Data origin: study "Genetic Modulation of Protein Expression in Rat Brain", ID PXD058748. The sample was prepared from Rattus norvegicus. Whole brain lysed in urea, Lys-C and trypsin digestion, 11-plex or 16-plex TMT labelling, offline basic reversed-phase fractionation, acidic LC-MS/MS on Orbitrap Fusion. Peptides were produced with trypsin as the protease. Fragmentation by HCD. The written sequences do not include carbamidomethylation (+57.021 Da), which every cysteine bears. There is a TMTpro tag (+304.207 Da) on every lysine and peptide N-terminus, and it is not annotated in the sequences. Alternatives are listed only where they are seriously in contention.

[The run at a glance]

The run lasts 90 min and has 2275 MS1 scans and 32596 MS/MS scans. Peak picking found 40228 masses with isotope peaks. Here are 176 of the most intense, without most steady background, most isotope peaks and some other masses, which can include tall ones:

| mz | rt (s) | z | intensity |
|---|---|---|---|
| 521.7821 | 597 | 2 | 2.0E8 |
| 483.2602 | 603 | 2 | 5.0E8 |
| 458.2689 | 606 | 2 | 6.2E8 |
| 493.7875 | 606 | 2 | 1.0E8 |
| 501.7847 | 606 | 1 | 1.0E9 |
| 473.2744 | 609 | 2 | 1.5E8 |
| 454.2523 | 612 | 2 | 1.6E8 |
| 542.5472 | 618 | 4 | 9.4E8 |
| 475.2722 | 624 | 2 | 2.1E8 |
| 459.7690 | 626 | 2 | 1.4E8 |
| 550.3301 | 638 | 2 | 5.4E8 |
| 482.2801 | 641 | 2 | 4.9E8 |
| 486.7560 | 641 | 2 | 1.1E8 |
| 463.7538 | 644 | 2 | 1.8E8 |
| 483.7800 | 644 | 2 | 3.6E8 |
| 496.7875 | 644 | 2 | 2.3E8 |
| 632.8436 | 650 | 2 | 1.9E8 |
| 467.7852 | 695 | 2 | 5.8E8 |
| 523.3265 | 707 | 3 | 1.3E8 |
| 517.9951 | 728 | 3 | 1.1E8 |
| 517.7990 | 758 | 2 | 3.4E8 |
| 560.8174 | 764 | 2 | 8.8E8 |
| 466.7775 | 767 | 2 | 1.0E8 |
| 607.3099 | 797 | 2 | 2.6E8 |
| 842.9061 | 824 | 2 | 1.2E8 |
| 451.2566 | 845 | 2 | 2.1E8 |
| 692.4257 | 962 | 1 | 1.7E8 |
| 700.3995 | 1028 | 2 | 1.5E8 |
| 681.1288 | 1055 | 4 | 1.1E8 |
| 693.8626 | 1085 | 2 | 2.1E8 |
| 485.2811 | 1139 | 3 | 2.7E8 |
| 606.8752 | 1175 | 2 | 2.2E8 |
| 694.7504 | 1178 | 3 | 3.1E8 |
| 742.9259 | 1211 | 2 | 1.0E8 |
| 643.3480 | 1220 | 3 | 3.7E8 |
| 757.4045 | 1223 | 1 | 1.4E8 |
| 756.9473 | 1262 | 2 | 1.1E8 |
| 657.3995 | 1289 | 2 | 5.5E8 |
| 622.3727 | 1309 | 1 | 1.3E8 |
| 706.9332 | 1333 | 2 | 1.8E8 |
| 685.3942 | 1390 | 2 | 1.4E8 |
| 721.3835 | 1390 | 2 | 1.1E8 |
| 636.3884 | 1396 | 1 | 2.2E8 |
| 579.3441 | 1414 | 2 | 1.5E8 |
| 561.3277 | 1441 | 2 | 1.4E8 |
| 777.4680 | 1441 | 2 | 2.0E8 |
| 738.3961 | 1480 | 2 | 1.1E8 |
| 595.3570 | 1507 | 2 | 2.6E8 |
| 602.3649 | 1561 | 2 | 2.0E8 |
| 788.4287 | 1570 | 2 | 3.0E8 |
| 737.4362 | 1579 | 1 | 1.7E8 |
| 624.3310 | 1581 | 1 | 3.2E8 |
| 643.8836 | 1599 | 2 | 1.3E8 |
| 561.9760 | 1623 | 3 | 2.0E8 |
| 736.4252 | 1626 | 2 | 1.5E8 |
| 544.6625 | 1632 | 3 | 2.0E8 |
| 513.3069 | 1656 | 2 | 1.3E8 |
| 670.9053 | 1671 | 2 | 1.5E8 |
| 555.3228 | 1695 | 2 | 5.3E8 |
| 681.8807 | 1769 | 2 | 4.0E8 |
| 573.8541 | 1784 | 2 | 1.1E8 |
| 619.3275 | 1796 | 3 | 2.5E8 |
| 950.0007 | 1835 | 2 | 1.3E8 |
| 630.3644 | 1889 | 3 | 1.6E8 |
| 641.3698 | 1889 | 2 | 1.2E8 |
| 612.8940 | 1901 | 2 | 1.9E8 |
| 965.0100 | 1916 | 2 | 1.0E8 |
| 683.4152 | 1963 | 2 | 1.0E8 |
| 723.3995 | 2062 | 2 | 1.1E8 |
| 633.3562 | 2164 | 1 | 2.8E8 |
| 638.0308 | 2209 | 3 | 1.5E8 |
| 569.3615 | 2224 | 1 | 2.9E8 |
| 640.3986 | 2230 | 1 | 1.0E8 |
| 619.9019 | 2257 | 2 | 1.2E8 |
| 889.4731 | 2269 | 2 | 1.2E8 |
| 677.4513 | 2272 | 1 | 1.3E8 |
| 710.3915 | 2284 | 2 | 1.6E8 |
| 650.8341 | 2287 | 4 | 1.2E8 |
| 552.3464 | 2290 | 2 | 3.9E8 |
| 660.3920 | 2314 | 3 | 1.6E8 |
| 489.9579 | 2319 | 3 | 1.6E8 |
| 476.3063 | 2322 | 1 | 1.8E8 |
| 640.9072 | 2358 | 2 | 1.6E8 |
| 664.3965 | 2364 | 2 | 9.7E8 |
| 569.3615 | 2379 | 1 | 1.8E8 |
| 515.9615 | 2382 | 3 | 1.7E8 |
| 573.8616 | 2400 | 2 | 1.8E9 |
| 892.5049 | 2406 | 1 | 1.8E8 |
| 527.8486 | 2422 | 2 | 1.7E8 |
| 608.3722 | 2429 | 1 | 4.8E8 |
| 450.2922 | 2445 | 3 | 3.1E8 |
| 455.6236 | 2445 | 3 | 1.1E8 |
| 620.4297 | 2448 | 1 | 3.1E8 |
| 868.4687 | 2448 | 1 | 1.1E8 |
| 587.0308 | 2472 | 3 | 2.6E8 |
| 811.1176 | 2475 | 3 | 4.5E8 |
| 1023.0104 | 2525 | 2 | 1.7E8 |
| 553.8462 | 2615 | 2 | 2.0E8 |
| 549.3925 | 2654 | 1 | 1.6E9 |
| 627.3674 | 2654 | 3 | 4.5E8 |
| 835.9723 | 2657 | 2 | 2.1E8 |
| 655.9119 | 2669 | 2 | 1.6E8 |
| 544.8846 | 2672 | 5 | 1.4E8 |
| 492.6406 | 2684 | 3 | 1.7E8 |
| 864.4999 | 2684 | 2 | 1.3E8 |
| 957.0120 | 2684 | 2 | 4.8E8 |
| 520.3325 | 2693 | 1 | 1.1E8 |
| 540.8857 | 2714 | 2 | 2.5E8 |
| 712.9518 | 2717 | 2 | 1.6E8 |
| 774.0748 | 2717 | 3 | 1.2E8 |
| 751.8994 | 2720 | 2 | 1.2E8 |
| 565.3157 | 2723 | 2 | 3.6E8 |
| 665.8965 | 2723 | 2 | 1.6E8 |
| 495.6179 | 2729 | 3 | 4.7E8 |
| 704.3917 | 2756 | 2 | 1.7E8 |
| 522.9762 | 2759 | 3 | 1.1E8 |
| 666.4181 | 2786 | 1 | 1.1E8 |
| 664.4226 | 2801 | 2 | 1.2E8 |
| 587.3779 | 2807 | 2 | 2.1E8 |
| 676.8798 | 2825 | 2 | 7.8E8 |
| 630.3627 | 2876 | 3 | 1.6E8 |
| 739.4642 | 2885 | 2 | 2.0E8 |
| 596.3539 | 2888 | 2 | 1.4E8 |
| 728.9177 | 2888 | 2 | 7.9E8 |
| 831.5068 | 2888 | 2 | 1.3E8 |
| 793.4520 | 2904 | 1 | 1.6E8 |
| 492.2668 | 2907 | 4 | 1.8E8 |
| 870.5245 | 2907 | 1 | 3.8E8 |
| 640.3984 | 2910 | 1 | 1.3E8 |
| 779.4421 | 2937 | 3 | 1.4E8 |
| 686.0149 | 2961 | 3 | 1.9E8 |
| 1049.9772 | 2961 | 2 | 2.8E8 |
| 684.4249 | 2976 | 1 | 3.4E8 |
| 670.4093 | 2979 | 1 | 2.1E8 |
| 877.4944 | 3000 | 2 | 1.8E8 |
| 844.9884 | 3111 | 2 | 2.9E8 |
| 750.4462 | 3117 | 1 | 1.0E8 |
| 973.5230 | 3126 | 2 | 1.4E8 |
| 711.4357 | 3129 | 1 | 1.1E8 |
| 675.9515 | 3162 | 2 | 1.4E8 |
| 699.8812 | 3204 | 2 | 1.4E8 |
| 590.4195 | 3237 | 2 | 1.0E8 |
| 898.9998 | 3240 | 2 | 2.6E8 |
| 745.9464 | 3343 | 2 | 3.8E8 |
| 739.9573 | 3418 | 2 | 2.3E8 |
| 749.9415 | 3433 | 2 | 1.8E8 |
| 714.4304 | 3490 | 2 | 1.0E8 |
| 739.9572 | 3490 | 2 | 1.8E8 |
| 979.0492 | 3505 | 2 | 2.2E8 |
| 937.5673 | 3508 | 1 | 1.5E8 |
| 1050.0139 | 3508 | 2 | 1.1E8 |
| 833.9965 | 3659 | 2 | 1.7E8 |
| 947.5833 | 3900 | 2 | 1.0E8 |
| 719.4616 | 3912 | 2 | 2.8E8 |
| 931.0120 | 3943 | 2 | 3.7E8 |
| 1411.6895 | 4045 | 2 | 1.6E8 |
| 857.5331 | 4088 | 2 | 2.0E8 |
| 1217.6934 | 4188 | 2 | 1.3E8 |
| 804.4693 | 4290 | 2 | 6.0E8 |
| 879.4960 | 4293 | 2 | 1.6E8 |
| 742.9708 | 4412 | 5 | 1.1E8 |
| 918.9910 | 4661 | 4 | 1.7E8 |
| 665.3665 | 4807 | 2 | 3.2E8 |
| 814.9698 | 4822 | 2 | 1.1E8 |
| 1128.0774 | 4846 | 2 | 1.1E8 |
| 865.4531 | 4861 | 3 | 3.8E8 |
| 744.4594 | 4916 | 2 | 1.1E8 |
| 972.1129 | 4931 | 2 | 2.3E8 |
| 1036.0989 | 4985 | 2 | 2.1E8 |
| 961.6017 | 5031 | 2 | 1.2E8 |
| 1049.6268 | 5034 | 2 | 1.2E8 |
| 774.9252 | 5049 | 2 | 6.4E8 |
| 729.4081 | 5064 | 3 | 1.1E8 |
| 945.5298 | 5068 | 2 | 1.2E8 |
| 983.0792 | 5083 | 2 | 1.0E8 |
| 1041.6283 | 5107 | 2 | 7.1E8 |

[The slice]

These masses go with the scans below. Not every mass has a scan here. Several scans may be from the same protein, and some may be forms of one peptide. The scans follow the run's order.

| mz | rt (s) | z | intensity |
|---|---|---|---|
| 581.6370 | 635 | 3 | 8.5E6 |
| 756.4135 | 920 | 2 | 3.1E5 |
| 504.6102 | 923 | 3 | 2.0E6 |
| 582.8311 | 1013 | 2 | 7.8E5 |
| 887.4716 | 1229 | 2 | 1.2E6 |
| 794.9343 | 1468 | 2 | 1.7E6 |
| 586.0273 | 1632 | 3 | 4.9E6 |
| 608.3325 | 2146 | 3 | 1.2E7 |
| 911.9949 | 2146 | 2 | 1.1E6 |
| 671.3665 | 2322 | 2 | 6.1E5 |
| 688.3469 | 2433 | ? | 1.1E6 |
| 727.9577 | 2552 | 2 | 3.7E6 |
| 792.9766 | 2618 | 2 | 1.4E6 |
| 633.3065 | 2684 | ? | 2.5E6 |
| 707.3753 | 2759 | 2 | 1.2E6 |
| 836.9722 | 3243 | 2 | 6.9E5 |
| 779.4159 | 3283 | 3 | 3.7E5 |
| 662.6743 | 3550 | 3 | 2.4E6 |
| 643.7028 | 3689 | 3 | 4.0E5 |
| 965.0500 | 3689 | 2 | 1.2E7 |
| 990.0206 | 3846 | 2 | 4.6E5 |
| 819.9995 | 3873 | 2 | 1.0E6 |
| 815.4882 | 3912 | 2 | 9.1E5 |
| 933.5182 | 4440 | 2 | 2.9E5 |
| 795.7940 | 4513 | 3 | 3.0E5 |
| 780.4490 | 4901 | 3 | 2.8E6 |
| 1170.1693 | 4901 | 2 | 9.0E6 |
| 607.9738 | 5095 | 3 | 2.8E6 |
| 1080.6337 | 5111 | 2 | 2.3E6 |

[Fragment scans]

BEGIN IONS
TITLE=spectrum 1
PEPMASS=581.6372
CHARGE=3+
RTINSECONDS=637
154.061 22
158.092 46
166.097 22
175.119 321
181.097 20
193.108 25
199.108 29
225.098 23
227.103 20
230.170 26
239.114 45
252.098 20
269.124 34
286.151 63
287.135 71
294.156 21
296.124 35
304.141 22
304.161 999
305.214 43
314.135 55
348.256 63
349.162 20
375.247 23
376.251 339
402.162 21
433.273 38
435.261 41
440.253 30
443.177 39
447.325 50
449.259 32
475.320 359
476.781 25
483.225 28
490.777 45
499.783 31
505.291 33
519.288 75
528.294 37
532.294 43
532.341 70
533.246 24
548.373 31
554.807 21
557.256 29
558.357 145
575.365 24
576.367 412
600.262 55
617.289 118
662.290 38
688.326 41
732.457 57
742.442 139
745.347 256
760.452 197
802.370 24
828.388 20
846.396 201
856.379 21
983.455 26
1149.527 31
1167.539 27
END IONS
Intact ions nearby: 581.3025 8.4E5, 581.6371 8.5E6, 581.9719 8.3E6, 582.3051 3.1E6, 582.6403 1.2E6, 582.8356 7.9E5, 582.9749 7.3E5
Ions assigned: 304.161 is y2 | 576.367 is b3 | 475.320 is b2 | 376.251 is b1 | 175.119 is y1 | 745.347 is y7 | 846.396 is y8 | 760.452 is b5 | 558.357 is b3-H2O | 742.442 is b5-H2O | 617.289 is y5 | 519.288 is b8-H2O 2+ | 287.135 is y2-NH3 | 348.256 is a1 | 286.151 is y2-H2O | 732.457 is a5 | 314.135 is int. PTD | 600.262 is y5-NH3 | 447.325 is a2 | 158.092 is y1-NH3 | 239.114 is int. HT | 490.777 is b7-H2O 2+ | 305.214 is intact tag | 688.326 is y6 | 443.177 is int. PTDE | 528.294 is b8 2+ | 296.124 is int. PTD-H2O | 449.259 is b6 2+ | 548.373 is a3 | 1149.527 is y11-H2O | 499.783 is b7 2+ | 440.253 is b6-H2O 2+ | 199.108 is int. TP | 483.225 is y9-H2O 2+ | 1167.539 is y11 | 983.455 is y9 | 225.098 is int. SH | 402.162 is y3-NH3 | 554.807 is b9-H2O 2+ | 181.097 is int. TP-H2O | 828.388 is y8-H2O
Interpretation: AVTPSHTGAPTDER
P(correct): 0.99

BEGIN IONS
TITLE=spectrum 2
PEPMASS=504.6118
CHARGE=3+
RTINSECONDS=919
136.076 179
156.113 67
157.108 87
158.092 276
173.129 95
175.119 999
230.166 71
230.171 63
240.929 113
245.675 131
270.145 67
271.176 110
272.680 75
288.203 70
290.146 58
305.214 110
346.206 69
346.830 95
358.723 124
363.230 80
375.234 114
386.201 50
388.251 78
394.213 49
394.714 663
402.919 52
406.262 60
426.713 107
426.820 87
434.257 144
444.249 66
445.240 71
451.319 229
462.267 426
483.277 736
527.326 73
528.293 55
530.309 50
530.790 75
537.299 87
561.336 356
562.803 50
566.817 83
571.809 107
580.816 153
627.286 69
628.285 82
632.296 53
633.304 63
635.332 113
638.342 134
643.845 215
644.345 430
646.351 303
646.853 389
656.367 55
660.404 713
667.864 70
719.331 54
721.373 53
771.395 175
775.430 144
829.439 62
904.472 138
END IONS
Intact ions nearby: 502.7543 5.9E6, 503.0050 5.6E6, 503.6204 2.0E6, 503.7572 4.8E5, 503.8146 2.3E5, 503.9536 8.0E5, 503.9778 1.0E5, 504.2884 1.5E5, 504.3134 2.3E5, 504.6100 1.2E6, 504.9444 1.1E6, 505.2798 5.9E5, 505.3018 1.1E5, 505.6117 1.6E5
Ions assigned: 175.119 is y1 | 483.277 is precursor-CH4SO 3+ | 660.404 is y6 | 462.267 is y4 | 561.336 is y5 | 158.092 is y1-NH3 | 775.430 is y7 | 904.472 is y8 | 375.234 is y3 | 271.176 is y2-NH3 | 305.214 is intact tag | 426.713 is b4 2+ | 157.108 is y1-H2O | 530.790 is y9 2+ | 445.240 is y4-NH3 | 288.203 is y2
Interpretation: M(ox)REDVVSSIR
P(correct): 0.99

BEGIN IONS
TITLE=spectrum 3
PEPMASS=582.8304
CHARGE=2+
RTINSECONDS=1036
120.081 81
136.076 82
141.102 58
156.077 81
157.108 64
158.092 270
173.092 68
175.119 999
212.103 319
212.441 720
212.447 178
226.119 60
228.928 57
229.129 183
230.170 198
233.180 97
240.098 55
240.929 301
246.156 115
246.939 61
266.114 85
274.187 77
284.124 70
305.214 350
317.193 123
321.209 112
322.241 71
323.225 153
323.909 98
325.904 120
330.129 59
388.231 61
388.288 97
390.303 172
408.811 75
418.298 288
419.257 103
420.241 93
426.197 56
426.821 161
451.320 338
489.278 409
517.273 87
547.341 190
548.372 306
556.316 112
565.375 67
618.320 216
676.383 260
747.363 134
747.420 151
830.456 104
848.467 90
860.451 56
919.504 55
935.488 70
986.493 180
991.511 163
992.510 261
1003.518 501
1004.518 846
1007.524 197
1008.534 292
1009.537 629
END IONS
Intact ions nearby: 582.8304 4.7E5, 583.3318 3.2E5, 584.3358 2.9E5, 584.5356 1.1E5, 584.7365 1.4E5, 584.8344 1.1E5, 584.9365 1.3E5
Ions assigned: 175.119 is y1 | 489.278 is y5 | 305.214 is intact tag | 418.298 is b1 | 158.092 is y1-NH3 | 676.383 is b3 | 618.320 is y6 | 547.341 is b2 | 229.129 is y2-NH3 | 390.303 is a1 | 747.420 is b4 | 747.363 is y7 | 317.193 is y3 | 246.156 is y2 | 830.456 is b5-H2O | 848.467 is b5 | 157.108 is y1-H2O | 330.129 is int. EEA | 919.504 is b6
Interpretation: LEEATAAR
P(correct): 0.99

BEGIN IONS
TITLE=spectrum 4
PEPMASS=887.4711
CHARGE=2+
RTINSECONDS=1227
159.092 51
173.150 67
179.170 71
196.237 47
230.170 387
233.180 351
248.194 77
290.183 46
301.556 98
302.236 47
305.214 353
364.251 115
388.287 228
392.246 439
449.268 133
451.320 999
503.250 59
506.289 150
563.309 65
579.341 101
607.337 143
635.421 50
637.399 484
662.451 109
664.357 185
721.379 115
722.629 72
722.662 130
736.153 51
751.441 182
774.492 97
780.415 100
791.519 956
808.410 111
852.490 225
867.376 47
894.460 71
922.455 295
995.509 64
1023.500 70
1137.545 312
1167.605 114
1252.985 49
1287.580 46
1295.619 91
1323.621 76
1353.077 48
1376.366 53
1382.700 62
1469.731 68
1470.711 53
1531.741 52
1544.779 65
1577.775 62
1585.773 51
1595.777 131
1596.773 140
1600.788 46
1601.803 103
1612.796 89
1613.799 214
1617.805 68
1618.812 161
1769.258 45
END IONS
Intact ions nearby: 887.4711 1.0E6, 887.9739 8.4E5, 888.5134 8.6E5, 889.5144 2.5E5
Ions assigned: 451.320 is y1 | 637.399 is y2 | 392.246 is b1 | 305.214 is intact tag | 1137.545 is b10 | 922.455 is b8 | 852.490 is y4 | 664.357 is b5 | 751.441 is y3 | 506.289 is b3 | 607.337 is b4 | 449.268 is b2 | 364.251 is a1 | 721.379 is b6 | 1167.605 is y8 | 808.410 is b7 | 579.341 is a4 | 780.415 is a7 | 1323.621 is b11 | 894.460 is a8 | 1023.500 is b9 | 995.509 is a9 | 1382.700 is y11 | 159.092 is Imm-W
Interpretation: SGGTGGSNTNWK
P(correct): 0.99

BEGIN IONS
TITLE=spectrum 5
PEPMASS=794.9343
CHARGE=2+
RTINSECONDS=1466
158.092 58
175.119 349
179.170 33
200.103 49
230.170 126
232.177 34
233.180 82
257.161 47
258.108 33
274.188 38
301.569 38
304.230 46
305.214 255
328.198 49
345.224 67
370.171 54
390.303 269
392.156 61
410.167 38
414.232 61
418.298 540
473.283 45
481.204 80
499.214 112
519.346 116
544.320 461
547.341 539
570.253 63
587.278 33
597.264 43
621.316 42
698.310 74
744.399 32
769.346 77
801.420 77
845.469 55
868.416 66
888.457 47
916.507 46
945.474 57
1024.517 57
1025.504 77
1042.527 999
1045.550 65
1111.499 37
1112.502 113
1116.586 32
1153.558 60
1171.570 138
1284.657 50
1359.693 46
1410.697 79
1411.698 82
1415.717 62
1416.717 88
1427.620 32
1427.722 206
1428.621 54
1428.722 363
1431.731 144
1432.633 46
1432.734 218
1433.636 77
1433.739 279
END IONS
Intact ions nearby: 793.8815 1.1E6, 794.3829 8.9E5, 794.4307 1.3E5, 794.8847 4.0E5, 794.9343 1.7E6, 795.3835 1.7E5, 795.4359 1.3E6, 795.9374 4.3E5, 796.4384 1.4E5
Ions assigned: 1042.527 is y11 | 418.298 is b1 | 547.341 is b2 | 544.320 is y5 | 175.119 is y1 | 390.303 is a1 | 305.214 is intact tag | 1171.570 is y12 | 519.346 is a2 | 499.214 is int. PGSGAE | 801.420 is y8 | 1025.504 is y11-NH3 | 345.224 is y3 | 1045.550 is b8 | 1153.558 is y12-H2O | 158.092 is y1-NH3 | 1024.517 is y11-H2O | 945.474 is y10 | 845.469 is b6 | 370.171 is int. PGSGA | 200.103 is int. AQ | 328.198 is y3-NH3 | 888.457 is y9 | 257.161 is y2-NH3 | 916.507 is b7 | 473.283 is y4 | 274.188 is y2 | 258.108 is int. GAE | 744.399 is y7 | 1116.586 is b9
Interpretation: LEPGSGAEAQAVR
P(correct): 0.99

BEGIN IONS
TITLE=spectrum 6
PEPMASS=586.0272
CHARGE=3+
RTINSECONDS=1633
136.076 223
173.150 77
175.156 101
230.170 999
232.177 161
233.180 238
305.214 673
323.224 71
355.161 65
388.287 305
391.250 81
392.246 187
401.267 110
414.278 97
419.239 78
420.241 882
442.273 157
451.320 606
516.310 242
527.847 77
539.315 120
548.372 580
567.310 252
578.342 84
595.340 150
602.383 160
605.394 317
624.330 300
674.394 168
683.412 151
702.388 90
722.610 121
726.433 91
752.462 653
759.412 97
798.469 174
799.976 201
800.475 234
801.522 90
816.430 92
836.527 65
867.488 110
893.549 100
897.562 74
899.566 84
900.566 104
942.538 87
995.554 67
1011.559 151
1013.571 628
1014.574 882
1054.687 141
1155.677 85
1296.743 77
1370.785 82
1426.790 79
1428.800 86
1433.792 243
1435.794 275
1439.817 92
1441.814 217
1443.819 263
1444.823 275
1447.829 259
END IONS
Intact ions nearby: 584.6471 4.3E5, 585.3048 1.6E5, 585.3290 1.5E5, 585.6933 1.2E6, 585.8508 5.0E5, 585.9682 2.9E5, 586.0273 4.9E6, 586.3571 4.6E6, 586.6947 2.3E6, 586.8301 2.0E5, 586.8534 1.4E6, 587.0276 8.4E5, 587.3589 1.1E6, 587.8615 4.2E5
Ions assigned: 305.214 is intact tag | 451.320 is y1 | 516.310 is b2 | 674.394 is a3 | 1054.687 is y5 | 759.412 is b4 | 816.430 is b5 | 702.388 is b3 | 527.847 is y5 2+
Interpretation: PNWGGGKK
P(correct): 0.90

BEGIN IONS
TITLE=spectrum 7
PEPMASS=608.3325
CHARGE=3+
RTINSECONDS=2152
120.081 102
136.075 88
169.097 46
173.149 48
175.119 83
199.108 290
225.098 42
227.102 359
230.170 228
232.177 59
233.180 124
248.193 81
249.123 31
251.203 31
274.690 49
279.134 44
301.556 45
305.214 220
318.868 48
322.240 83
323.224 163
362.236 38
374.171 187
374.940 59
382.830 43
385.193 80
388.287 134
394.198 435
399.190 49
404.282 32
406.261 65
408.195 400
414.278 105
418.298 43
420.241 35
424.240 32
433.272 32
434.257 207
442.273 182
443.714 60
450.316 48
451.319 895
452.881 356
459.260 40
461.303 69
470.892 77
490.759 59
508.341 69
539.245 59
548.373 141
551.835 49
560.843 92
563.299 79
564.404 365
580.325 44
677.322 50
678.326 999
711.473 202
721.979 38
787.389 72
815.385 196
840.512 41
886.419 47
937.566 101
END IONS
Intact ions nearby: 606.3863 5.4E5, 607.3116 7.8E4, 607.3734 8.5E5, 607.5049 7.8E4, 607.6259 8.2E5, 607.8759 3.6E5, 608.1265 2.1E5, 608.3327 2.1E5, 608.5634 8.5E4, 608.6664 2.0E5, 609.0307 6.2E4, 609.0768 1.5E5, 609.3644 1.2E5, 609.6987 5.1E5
Ions assigned: 678.326 is b3 | 451.319 is y1 | 408.195 is b4 2+ | 564.404 is y2 | 227.102 is int. PE | 199.108 is int. PE-CO | 305.214 is intact tag | 434.257 is b1 | 711.473 is y3 | 815.385 is b4 | 374.171 is int. PEF | 120.081 is Imm-F | 937.566 is y5 | 563.299 is b2 | 787.389 is a4 | 406.261 is a1 | 443.714 is b5 2+ | 399.190 is b4-H2O 2+ | 886.419 is b5 | 169.097 is int. AP | 840.512 is y4
Interpretation: EEDHAPEFIK
P(correct): 0.99

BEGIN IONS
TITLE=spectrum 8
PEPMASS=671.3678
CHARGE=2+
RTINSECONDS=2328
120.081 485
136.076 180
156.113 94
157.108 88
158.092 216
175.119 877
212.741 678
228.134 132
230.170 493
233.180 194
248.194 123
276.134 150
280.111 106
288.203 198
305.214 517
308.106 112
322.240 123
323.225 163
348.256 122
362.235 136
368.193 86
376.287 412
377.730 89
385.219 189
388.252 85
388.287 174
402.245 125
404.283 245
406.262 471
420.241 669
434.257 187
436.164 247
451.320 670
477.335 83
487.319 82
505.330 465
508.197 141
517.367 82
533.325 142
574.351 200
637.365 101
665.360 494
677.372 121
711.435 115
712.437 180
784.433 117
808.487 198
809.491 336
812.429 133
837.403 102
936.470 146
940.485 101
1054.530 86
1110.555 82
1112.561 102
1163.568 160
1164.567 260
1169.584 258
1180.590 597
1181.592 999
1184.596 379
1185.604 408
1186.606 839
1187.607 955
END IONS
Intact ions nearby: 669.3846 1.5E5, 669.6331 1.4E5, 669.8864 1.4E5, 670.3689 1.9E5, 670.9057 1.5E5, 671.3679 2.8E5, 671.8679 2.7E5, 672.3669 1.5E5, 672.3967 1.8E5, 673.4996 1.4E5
Ions assigned: 175.119 is y1 | 305.214 is intact tag | 665.360 is b3 | 120.081 is Imm-F | 406.262 is b1 | 505.330 is b2 | 436.164 is int. CFQ | 158.092 is y1-NH3 | 288.203 is y2 | 385.219 is y3-NH3 | 936.470 is y7 | 812.429 is b4 | 402.245 is y3 | 677.372 is y5 | 784.433 is a4 | 837.403 is y6 | 637.365 is a3 | 940.485 is b5 | 157.108 is y1-H2O | 1054.530 is b6 | 477.335 is a2 | 487.319 is b2-H2O
Interpretation: TVCFQNLR
P(correct): 0.99

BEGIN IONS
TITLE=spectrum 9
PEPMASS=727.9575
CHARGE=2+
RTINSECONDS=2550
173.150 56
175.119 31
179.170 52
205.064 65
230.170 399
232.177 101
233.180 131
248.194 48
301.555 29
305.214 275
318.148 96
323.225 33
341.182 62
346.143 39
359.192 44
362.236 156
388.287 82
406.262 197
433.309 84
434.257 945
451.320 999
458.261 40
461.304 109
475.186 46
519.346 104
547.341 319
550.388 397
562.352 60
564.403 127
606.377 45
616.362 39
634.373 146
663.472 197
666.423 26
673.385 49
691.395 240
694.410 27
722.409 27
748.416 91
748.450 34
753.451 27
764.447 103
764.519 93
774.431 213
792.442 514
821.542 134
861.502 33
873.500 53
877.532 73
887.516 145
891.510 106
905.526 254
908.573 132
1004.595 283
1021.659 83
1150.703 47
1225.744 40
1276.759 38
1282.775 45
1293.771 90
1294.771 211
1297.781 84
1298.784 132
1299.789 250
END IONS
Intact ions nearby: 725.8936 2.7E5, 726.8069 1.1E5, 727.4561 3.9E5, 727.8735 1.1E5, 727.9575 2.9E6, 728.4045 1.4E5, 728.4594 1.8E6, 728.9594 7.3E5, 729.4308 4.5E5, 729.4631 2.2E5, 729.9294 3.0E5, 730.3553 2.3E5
Ions assigned: 451.320 is y1 | 434.257 is b1 | 792.442 is b5 | 550.388 is y2 | 547.341 is b2 | 1004.595 is b7 | 305.214 is intact tag | 905.526 is b6 | 691.395 is b4 | 774.431 is b5-H2O | 663.472 is y3 | 406.262 is a1 | 634.373 is b3 | 887.516 is b6-H2O | 821.542 is y5 | 908.573 is y6 | 519.346 is a2 | 764.447 is a5 | 764.519 is y4 | 433.309 is y1-H2O | 1021.659 is y7 | 877.532 is a6 | 673.385 is b4-H2O | 606.377 is a3 | 359.192 is int. ISGT | 616.362 is b3-H2O
Interpretation: EISGTIVK
P(correct): 0.99

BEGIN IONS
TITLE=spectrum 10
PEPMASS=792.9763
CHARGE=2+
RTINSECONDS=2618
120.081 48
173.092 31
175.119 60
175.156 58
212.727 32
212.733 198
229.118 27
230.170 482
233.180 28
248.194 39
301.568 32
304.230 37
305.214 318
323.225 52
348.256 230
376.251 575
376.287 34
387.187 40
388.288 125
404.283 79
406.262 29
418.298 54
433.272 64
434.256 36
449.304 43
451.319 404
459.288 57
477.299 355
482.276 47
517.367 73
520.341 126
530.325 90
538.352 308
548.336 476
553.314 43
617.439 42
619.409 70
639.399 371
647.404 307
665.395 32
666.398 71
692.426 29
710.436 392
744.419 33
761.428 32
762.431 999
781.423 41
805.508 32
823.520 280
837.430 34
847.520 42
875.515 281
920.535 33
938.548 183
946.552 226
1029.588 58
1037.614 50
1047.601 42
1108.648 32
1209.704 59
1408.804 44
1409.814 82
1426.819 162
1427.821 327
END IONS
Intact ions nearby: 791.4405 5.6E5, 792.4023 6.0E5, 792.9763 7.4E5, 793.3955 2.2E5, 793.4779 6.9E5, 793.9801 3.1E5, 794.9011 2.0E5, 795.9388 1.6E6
Ions assigned: 762.431 is b5 | 376.251 is b1 | 548.336 is b3 | 451.319 is y1 | 710.436 is y4 | 639.399 is y3 | 477.299 is b2 | 305.214 is intact tag | 538.352 is y2 | 647.404 is b4 | 875.515 is b6 | 823.520 is y5 | 348.256 is a1 | 946.552 is b7 | 938.548 is y6 | 520.341 is a3 | 530.325 is b3-H2O | 619.409 is a4 | 1209.704 is y9 | 1029.588 is b8-H2O | 459.288 is b2-H2O | 1037.614 is y7 | 449.304 is a2 | 847.520 is a6 | 1047.601 is b8 | 387.187 is int. TAVD | 744.419 is b5-H2O | 920.535 is y6-H2O | 1108.648 is y8 | 805.508 is y5-H2O | 173.092 is int. TA | 692.426 is y4-H2O | 229.118 is int. DI
Interpretation: ATAVDIATSK
P(correct): 0.99

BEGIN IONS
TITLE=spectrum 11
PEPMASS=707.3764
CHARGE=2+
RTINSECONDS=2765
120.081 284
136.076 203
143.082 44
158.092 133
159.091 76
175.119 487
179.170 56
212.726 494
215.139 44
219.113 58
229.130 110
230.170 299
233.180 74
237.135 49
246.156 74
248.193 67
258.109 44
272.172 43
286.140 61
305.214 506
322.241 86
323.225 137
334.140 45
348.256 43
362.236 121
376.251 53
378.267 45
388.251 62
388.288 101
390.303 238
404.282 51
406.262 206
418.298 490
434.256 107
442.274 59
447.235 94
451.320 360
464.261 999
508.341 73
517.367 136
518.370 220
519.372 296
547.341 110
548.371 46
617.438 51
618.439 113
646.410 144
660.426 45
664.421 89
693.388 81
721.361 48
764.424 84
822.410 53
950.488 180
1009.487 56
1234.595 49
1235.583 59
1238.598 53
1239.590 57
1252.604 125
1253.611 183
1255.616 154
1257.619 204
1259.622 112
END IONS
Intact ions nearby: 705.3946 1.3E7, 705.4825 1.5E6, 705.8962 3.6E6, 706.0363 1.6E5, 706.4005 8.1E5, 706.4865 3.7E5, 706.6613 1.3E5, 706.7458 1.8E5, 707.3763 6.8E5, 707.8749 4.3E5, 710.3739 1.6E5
Ions assigned: 464.261 is y4 | 305.214 is intact tag | 175.119 is y1 | 120.081 is Imm-F | 406.262 is b1 | 950.488 is b6 | 158.092 is y1-NH3 | 229.130 is y2-NH3 | 447.235 is y4-NH3 | 764.424 is b4 | 693.388 is b3 | 159.091 is Imm-W | 246.156 is y2 | 822.410 is y8 | 721.361 is y7 | 334.140 is int. ADF | 378.267 is a1 | 258.109 is int. AAD
Interpretation: TWTAADFAAR
P(correct): 0.99

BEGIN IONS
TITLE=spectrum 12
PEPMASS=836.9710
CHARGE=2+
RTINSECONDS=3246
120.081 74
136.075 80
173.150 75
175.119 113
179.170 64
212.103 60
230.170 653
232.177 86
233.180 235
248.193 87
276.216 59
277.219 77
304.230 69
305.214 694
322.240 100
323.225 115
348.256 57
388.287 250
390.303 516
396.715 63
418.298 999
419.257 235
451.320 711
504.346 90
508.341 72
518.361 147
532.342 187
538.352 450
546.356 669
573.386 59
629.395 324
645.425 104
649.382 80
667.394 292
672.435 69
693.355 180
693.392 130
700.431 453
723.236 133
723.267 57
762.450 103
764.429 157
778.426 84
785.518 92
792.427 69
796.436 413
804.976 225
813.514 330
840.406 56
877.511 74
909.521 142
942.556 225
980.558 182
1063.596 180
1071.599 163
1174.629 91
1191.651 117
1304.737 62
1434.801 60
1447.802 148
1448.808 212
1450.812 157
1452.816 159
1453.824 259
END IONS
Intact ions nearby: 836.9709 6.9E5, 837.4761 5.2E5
Ions assigned: 418.298 is b1 | 451.320 is y1 | 305.214 is intact tag | 546.356 is b2 | 390.303 is a1 | 700.431 is b4-CH4SO | 538.352 is y2 | 796.436 is y4 | 813.514 is b5-CH4SO | 629.395 is b3-CH4SO | 667.394 is y3 | 942.556 is b6-CH4SO | 804.976 is precursor-CH4SO 2+ | 980.558 is y6 | 1063.596 is y7-CH4SO | 1071.599 is b7-CH4SO | 764.429 is b4 | 518.361 is a2 | 909.521 is y5 | 693.392 is b3 | 1191.651 is y8-CH4SO | 778.426 is y4-H2O | 649.382 is y3-H2O | 877.511 is b5
Interpretation: LQM(ox)AIEESK
P(correct): 0.90

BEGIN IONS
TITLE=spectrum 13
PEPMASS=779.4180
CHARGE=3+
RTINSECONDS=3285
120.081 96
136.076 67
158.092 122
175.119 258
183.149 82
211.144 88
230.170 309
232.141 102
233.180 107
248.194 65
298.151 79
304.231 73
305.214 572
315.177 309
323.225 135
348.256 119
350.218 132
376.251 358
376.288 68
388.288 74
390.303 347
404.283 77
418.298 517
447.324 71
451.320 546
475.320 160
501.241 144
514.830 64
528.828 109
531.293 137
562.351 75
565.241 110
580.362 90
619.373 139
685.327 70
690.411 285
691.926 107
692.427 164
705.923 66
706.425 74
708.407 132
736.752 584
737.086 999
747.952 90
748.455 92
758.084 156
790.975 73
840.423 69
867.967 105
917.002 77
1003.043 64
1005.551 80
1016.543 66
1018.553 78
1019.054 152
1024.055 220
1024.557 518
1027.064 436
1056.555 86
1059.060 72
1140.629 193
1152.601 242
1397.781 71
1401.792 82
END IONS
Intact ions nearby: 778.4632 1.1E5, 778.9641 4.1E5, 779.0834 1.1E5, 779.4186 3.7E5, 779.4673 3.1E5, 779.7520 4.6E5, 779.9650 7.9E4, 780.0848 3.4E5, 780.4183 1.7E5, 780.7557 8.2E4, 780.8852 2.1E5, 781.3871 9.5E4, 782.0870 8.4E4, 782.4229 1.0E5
Ions assigned: 305.214 is intact tag | 376.251 is b1 | 315.177 is y3-CH4SO | 690.411 is b5 | 175.119 is y1 | 475.320 is b2 | 758.084 is precursor-CH4SO 3+ | 619.373 is b4 | 158.092 is y1-NH3 | 348.256 is a1 | 528.828 is b8 2+ | 232.141 is y2 | 562.351 is b3 | 706.425 is b12 2+ iso1 | 790.975 is b14 2+ | 447.324 is a2 | 705.923 is b12 2+
Interpretation: AVSGAPLRPGTVLGTM(ox)EM(ox)GR
P(correct): 0.99

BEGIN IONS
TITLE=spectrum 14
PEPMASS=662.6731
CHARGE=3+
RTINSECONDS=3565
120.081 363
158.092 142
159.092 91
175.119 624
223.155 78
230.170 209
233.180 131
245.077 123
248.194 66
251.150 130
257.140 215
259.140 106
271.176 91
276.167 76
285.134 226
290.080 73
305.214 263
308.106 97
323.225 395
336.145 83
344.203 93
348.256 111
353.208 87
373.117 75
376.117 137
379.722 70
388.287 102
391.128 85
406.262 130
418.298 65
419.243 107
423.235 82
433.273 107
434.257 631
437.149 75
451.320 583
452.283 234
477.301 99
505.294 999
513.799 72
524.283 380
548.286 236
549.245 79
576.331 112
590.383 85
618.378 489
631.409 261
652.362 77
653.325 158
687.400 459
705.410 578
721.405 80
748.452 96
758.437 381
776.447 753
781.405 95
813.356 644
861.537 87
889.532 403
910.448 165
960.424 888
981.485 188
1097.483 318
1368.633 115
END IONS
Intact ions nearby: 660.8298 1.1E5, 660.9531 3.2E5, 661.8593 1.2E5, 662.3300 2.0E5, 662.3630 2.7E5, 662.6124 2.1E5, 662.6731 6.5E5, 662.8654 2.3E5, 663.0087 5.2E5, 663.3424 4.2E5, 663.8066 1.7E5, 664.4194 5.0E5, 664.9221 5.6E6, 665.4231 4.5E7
Ions assigned: 505.294 is b2 | 960.424 is y7 | 776.447 is b5 | 813.356 is y6 | 434.257 is b1 | 175.119 is y1 | 705.410 is b4 | 618.378 is b3 | 687.400 is b4-H2O | 889.532 is b6 | 758.437 is b5-H2O | 524.283 is y4 | 120.081 is Imm-F | 1097.483 is y8 | 305.214 is intact tag | 285.134 is int. HF | 257.140 is int. HF-CO | 653.325 is y5 | 158.092 is y1-NH3 | 251.150 is int. LH | 406.262 is a1 | 1368.633 is y11 | 259.140 is y2-NH3 | 477.301 is a2 | 308.106 is int. FC | 748.452 is a5 | 861.537 is a6 | 590.383 is a3 | 391.128 is int. CET | 423.235 is y3 | 549.245 is y8 2+ | 223.155 is int. LH-CO | 276.167 is y2 | 373.117 is int. CET-H2O | 437.149 is int. FCE | 290.080 is int. CE | 513.799 is b7 2+
Interpretation: EAISALHFCETFTR
P(correct): 0.99

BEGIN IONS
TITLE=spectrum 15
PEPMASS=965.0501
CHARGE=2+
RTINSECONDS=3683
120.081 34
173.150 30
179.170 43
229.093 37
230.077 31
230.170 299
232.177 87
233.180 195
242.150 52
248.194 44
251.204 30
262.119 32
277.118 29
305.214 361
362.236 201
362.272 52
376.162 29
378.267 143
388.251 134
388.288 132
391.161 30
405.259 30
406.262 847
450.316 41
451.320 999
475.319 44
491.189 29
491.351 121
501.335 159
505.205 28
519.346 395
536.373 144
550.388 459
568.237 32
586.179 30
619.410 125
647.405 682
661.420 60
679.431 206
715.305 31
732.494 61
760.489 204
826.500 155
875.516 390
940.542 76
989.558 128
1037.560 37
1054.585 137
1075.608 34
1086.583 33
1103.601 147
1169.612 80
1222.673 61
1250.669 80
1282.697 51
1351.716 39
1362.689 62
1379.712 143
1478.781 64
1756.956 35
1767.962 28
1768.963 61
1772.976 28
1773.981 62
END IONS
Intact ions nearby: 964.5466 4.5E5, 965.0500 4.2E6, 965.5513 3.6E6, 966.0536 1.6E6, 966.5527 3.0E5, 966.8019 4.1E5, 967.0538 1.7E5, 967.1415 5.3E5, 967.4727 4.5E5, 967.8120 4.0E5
Ions assigned: 451.320 is y1 | 406.262 is b1 | 647.405 is b3 | 550.388 is y2 | 519.346 is b2 | 875.516 is b5 | 305.214 is intact tag | 679.431 is y3 | 760.489 is b4 | 501.335 is b2-H2O | 826.500 is y4 | 1103.601 is b7 | 1379.712 is b9 | 378.267 is a1 | 1054.585 is y6 | 989.558 is b6 | 619.410 is a3 | 491.351 is a2 | 1250.669 is b8 | 1169.612 is y7 | 940.542 is y5 | 1478.781 is b10 | 1362.689 is b9-NH3 | 1222.673 is a8 | 732.494 is a4 | 661.420 is y3-H2O | 242.150 is int. LQ | 1282.697 is y8 | 1351.716 is a9 | 1037.560 is y6-NH3 | 229.093 is int. NN | 120.081 is Imm-F | 1075.608 is a7 | 1086.583 is b7-NH3 | 262.119 is int. NF | 230.077 is int. DN | 391.161 is int. NFE | 277.118 is int. FE | 491.189 is int. DNNF | 376.162 is int. NNF | 505.205 is int. NNFE
Interpretation: TLQLDNNFEVK
P(correct): 0.99

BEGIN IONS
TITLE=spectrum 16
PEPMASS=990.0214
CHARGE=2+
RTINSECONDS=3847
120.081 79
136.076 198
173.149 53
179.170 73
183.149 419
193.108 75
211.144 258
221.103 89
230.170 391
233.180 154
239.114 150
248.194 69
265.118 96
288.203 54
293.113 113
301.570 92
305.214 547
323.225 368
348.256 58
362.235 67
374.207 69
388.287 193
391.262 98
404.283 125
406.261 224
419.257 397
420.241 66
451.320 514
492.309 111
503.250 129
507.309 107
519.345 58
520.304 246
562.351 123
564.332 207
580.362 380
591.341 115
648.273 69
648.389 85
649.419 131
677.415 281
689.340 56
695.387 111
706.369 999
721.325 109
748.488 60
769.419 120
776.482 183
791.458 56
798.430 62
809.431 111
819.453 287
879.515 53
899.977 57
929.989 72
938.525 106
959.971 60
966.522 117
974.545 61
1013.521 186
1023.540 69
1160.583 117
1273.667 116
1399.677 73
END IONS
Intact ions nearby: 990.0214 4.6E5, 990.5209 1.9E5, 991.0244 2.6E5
Ions assigned: 706.369 is b4 | 305.214 is intact tag | 451.320 is y1 | 419.257 is b1 | 580.362 is y2 | 819.453 is b5 | 520.304 is b2 | 1013.521 is y6 | 562.351 is y2-H2O | 1160.583 is y7 | 966.522 is b6 | 1273.667 is y8 | 591.341 is b3 | 492.309 is a2 | 809.431 is y4 | 695.387 is y3 | 938.525 is a6 | 391.262 is a1 | 120.081 is Imm-F | 1399.677 is b10 | 1023.540 is b7 | 689.340 is b4-NH3 | 791.458 is a5
Interpretation: NTADLFGFNDEK
P(correct): 0.99

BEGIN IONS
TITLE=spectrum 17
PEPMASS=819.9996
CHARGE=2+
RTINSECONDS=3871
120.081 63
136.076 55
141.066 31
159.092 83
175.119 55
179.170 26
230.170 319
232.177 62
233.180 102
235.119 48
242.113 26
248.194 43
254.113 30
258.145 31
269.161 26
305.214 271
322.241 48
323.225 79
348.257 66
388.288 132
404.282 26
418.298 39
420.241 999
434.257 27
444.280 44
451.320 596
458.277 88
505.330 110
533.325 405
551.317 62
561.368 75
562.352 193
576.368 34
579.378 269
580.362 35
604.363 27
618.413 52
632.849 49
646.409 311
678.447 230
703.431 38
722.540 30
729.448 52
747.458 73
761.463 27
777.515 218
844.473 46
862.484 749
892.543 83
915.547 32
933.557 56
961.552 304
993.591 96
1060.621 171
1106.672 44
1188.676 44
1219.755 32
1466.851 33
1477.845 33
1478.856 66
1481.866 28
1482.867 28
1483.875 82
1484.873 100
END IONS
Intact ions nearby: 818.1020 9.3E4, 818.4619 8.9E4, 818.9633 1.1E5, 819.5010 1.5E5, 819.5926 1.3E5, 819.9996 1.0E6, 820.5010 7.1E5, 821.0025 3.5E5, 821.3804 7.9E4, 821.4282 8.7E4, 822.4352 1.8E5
Ions assigned: 420.241 is b1 | 862.484 is b5 | 451.320 is y1 | 533.325 is b2 | 646.409 is b3 | 961.552 is b6 | 305.214 is intact tag | 579.378 is y2 | 678.447 is y3 | 777.515 is y4 | 562.352 is y2-NH3 | 1060.621 is b7 | 505.330 is a2 | 993.591 is y6 | 892.543 is y5 | 561.368 is y2-H2O | 747.458 is b4 | 933.557 is a6 | 618.413 is a3 | 729.448 is b4-H2O | 844.473 is b5-H2O | 1106.672 is y7 | 1188.676 is b8 | 1219.755 is y8
Interpretation: DILTDVVQK
P(correct): 0.99

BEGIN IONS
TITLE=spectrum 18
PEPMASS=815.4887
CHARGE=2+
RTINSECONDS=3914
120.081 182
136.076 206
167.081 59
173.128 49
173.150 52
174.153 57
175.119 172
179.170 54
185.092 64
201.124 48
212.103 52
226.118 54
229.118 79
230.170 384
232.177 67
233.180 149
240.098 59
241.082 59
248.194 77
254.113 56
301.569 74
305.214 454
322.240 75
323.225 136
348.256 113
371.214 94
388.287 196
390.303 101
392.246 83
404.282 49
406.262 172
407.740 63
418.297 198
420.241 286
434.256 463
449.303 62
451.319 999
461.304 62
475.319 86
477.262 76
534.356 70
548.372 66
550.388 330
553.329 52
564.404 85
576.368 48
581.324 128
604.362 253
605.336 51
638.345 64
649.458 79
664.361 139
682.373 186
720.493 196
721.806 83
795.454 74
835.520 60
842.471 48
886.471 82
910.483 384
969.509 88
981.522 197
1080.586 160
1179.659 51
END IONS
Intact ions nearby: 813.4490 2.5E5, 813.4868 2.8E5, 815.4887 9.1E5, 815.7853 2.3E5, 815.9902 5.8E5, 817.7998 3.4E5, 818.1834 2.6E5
Ions assigned: 451.319 is y1 | 434.256 is b1 | 305.214 is intact tag | 910.483 is b5 | 550.388 is y2 | 981.522 is b6 | 720.493 is y4 | 682.373 is b3 | 120.081 is Imm-F | 406.262 is a1 | 1080.586 is b7 | 664.361 is b3-H2O | 581.324 is b2 | 229.118 is int. ID | 649.458 is y3 | 795.454 is b4 | 835.520 is y5 | 553.329 is a2 | 1179.659 is b8 | 201.124 is int. ID-CO
Interpretation: EFTIDAVVK
P(correct): 0.99

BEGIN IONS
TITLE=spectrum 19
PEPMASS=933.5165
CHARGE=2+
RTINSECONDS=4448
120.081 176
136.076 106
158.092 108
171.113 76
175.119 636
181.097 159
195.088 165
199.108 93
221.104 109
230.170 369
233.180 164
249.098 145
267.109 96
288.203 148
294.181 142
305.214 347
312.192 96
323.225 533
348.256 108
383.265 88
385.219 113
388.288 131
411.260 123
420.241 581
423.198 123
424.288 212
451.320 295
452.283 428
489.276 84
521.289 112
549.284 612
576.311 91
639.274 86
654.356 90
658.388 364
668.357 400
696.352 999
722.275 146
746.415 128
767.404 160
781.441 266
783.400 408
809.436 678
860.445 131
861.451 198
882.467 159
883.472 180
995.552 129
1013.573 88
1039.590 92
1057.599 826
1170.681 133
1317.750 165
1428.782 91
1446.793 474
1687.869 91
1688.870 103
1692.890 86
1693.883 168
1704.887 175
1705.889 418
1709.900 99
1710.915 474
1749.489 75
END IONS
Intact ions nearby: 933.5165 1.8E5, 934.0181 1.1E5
Ions assigned: 696.352 is b3 | 1057.599 is y10 | 809.436 is b4 | 175.119 is y1 | 549.284 is b2 | 420.241 is b1 | 1446.793 is y13 | 668.357 is a3 | 305.214 is intact tag | 781.441 is a4 | 120.081 is Imm-F | 1317.750 is y12 | 181.097 is int. PT-H2O | 288.203 is y2 | 294.181 is int. IPT-H2O | 1170.681 is y11 | 746.415 is y7 | 411.260 is int. PTIV | 385.219 is y3-NH3 | 521.289 is a2 | 158.092 is y1-NH3 | 312.192 is int. IPT | 199.108 is int. PT | 1039.590 is y10-H2O | 576.311 is y5 | 1428.782 is y13-H2O | 489.276 is y4 | 171.113 is int. VA
Interpretation: DEFIPTIVASSNLR
P(correct): 0.99

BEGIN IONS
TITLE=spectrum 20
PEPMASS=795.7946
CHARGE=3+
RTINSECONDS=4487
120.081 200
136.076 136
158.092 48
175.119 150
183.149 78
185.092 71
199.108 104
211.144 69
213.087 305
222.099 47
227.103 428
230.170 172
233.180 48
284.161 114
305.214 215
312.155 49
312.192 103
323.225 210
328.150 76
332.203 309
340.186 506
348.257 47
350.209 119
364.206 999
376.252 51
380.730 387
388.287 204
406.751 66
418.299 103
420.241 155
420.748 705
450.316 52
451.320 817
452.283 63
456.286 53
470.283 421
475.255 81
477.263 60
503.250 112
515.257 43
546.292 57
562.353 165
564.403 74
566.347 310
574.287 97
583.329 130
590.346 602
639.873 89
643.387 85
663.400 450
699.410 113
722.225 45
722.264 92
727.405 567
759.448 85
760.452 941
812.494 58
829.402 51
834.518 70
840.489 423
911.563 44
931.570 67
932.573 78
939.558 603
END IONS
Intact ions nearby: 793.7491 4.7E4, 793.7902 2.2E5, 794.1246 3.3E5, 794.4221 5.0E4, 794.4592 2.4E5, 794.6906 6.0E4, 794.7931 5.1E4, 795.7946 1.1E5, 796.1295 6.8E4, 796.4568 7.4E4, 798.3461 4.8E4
Ions assigned: 364.206 is b4 2+ | 760.452 is y4 | 451.320 is y1 | 420.748 is b5 2+ | 939.558 is b6 | 590.346 is b3 | 727.405 is b4 | 340.186 is int. PEL | 663.400 is y3 | 227.103 is int. PE | 840.489 is b5 | 470.283 is b6 2+ | 380.730 is y4 2+ | 566.347 is y2 | 332.203 is y3 2+ | 213.087 is int. PD | 305.214 is intact tag | 562.353 is a3 | 420.241 is b1 | 136.076 is Imm-Y | 583.329 is b8 2+ | 699.410 is a4 | 503.250 is int. PELY | 199.108 is int. PE-CO | 574.287 is int. PELYA | 639.873 is b9 2+ | 183.149 is int. IP-CO | 185.092 is int. PD-CO | 211.144 is int. IP | 477.263 is b2 | 812.494 is a5 | 911.563 is a6
Interpretation: DGIHLVPELYAIPPDK
P(correct): 0.99

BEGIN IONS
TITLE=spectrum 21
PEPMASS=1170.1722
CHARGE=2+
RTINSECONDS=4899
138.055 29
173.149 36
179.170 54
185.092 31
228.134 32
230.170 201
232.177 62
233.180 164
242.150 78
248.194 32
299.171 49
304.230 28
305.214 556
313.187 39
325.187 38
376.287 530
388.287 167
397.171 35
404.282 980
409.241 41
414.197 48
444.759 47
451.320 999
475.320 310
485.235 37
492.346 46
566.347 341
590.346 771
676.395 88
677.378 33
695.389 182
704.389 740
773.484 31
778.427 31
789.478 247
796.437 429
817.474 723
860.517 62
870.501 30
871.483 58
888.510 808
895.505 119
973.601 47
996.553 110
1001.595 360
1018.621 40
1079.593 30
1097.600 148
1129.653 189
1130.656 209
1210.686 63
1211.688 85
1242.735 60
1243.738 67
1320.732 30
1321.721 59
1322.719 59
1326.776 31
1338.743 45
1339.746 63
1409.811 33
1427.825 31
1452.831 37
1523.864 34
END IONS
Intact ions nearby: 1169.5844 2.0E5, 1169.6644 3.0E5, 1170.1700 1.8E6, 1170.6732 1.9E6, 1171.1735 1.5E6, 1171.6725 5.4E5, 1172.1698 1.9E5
Ions assigned: 451.320 is y1 | 404.282 is b1 | 888.510 is b6 | 590.346 is b3 | 704.389 is b4 | 817.474 is b5 | 305.214 is intact tag | 376.287 is a1 | 796.437 is y4 | 1001.595 is b7 | 566.347 is y2 | 475.320 is b2 | 789.478 is a5 | 1130.656 is b8 iso1 | 1129.653 is b8 | 695.389 is y3 | 1097.600 is y7 | 895.505 is y5 | 996.553 is y6 | 676.395 is a4 | 1211.688 is y8 iso1 | 242.150 is int. IQ | 1243.738 is b9 iso1 | 1210.686 is y8 | 1339.746 is y9 iso1 | 860.517 is a6 | 1242.735 is b9 | 1322.719 is y9-NH3 iso1 | 1321.721 is y9-NH3 | 871.483 is b6-NH3 | 299.171 is int. NLA | 414.197 is int. ADNL | 973.601 is a7 | 1338.743 is y9 | 313.187 is int. AIQ | 677.378 is y3-H2O | 228.134 is int. NL | 778.427 is y4-H2O | 1320.732 is y9-H2O | 870.501 is b6-H2O | 1079.593 is y7-H2O
Interpretation: VADNLAIQLTTVTEDK
P(correct): 0.99

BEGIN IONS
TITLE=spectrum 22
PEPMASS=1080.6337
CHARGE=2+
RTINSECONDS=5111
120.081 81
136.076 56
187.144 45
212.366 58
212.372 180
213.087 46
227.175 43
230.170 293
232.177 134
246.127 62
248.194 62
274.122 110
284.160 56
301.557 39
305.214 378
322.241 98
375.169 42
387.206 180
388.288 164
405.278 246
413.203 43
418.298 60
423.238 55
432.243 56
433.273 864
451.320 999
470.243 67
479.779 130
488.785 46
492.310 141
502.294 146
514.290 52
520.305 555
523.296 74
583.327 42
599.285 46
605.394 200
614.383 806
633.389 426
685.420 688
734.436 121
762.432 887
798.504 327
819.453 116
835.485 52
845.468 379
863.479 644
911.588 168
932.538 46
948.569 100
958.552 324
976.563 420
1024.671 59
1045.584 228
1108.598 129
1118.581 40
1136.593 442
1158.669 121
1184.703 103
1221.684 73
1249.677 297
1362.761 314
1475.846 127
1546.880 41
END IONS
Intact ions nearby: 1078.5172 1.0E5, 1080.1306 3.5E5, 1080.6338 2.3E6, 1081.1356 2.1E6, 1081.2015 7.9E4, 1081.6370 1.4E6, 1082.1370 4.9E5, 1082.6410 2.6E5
Ions assigned: 451.320 is y1 | 762.432 is b4 | 433.273 is b1 | 614.383 is y2 | 685.420 is y3 | 863.479 is b5 | 520.305 is b2 | 1136.593 is b7 | 633.389 is b3 | 976.563 is b6 | 845.468 is b5-H2O | 305.214 is intact tag | 798.504 is y4 | 958.552 is b6-H2O | 1362.761 is b9 | 1249.677 is b8 | 405.278 is a1 | 605.394 is a3 | 387.206 is int. ICL | 911.588 is y5 | 502.294 is b2-H2O | 492.310 is a2 | 1108.598 is a7 | 1475.846 is b10 | 734.436 is a4 | 274.122 is int. IC | 1184.703 is y7 | 948.569 is a6 | 1221.684 is a8 | 246.127 is int. IC-CO | 1024.671 is y6 | 136.076 is Imm-Y | 835.485 is a5 | 227.175 is int. LL | 375.169 is int. TIC | 1546.880 is b11 | 1118.581 is b7-H2O
Interpretation: QSLETICLLLAYK
P(correct): 0.99

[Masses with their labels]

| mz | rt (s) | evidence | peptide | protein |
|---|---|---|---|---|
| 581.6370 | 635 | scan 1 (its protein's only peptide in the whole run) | AVTPSHTGAPTDER | Pip5k1c (rests on one peptide) |
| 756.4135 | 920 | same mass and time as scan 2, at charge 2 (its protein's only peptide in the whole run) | M(ox)REDVVSSIR | Tomm5 (rests on one peptide) |
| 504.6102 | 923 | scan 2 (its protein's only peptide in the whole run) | M(ox)REDVVSSIR | Tomm5 (rests on one peptide) |
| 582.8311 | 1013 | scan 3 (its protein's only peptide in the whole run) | LEEATAAR | Maco1 (rests on one peptide) |
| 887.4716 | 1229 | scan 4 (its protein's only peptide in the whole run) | SGGTGGSNTNWK | Rpa1 (rests on one peptide) |
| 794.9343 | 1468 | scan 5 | LEPGSGAEAQAVR | Flnc |
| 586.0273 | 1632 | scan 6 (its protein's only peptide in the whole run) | PNWGGGKK | Csrp1 (rests on one peptide) |
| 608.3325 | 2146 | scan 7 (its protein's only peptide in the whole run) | EEDHAPEFIK | Fam107a (rests on one peptide) |
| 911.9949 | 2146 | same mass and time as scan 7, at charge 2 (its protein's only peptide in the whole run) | EEDHAPEFIK | Fam107a (rests on one peptide) |
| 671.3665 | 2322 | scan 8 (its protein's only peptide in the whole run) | TVCFQNLR | Cyfip1 (rests on one peptide) |
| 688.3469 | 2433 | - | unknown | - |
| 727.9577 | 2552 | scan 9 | EISGTIVK | Nwd2 |
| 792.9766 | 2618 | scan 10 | ATAVDIATSK | Hspa12a |
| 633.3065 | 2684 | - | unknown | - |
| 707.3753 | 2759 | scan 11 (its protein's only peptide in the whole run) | TWTAADFAAR | RT1 class Ia, locus A1 (A0A8I5ZMP3) (rests on one peptide) |
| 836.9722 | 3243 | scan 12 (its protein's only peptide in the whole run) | LQM(ox)AIEESK | Epn1 (rests on one peptide) |
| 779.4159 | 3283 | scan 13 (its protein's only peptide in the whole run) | AVSGAPLRPGTVLGTM(ox)EM(ox)GR | Akr7a2 (rests on one peptide) |
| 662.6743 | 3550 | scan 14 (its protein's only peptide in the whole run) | EAISALHFCETFTR | Stxbp5 (rests on one peptide) |
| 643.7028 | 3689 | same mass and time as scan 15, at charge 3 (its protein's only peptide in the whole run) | TLQLDNNFEVK | Prpf19 (rests on one peptide) |
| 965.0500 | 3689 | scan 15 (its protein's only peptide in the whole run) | TLQLDNNFEVK | Prpf19 (rests on one peptide) |
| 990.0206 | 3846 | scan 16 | NTADLFGFNDEK | Ppp6r3 |
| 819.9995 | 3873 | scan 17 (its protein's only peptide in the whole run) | DILTDVVQK | Aox1 (rests on one peptide) |
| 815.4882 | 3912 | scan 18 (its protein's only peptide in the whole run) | EFTIDAVVK | Apob (rests on one peptide) |
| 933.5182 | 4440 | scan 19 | DEFIPTIVASSNLR | Nwd2 |
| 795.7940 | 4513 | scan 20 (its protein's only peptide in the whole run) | DGIHLVPELYAIPPDK | Phka2 (rests on one peptide) |
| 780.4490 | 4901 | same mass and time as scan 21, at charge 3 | VADNLAIQLTTVTEDK | Ilf3 |
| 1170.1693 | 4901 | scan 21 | VADNLAIQLTTVTEDK | Ilf3 |
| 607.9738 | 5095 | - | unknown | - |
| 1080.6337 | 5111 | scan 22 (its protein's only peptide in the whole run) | QSLETICLLLAYK | Ppp1cb (or a close relative) (rests on one peptide) |

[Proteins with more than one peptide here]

- Scans 9 and 19: 2 peptides of NACHT and WD repeat domain containing 2 (Nwd2, A0A0G2JZT1). These scans cover residues 315-328 and 1284-1291 of its 1754 residues.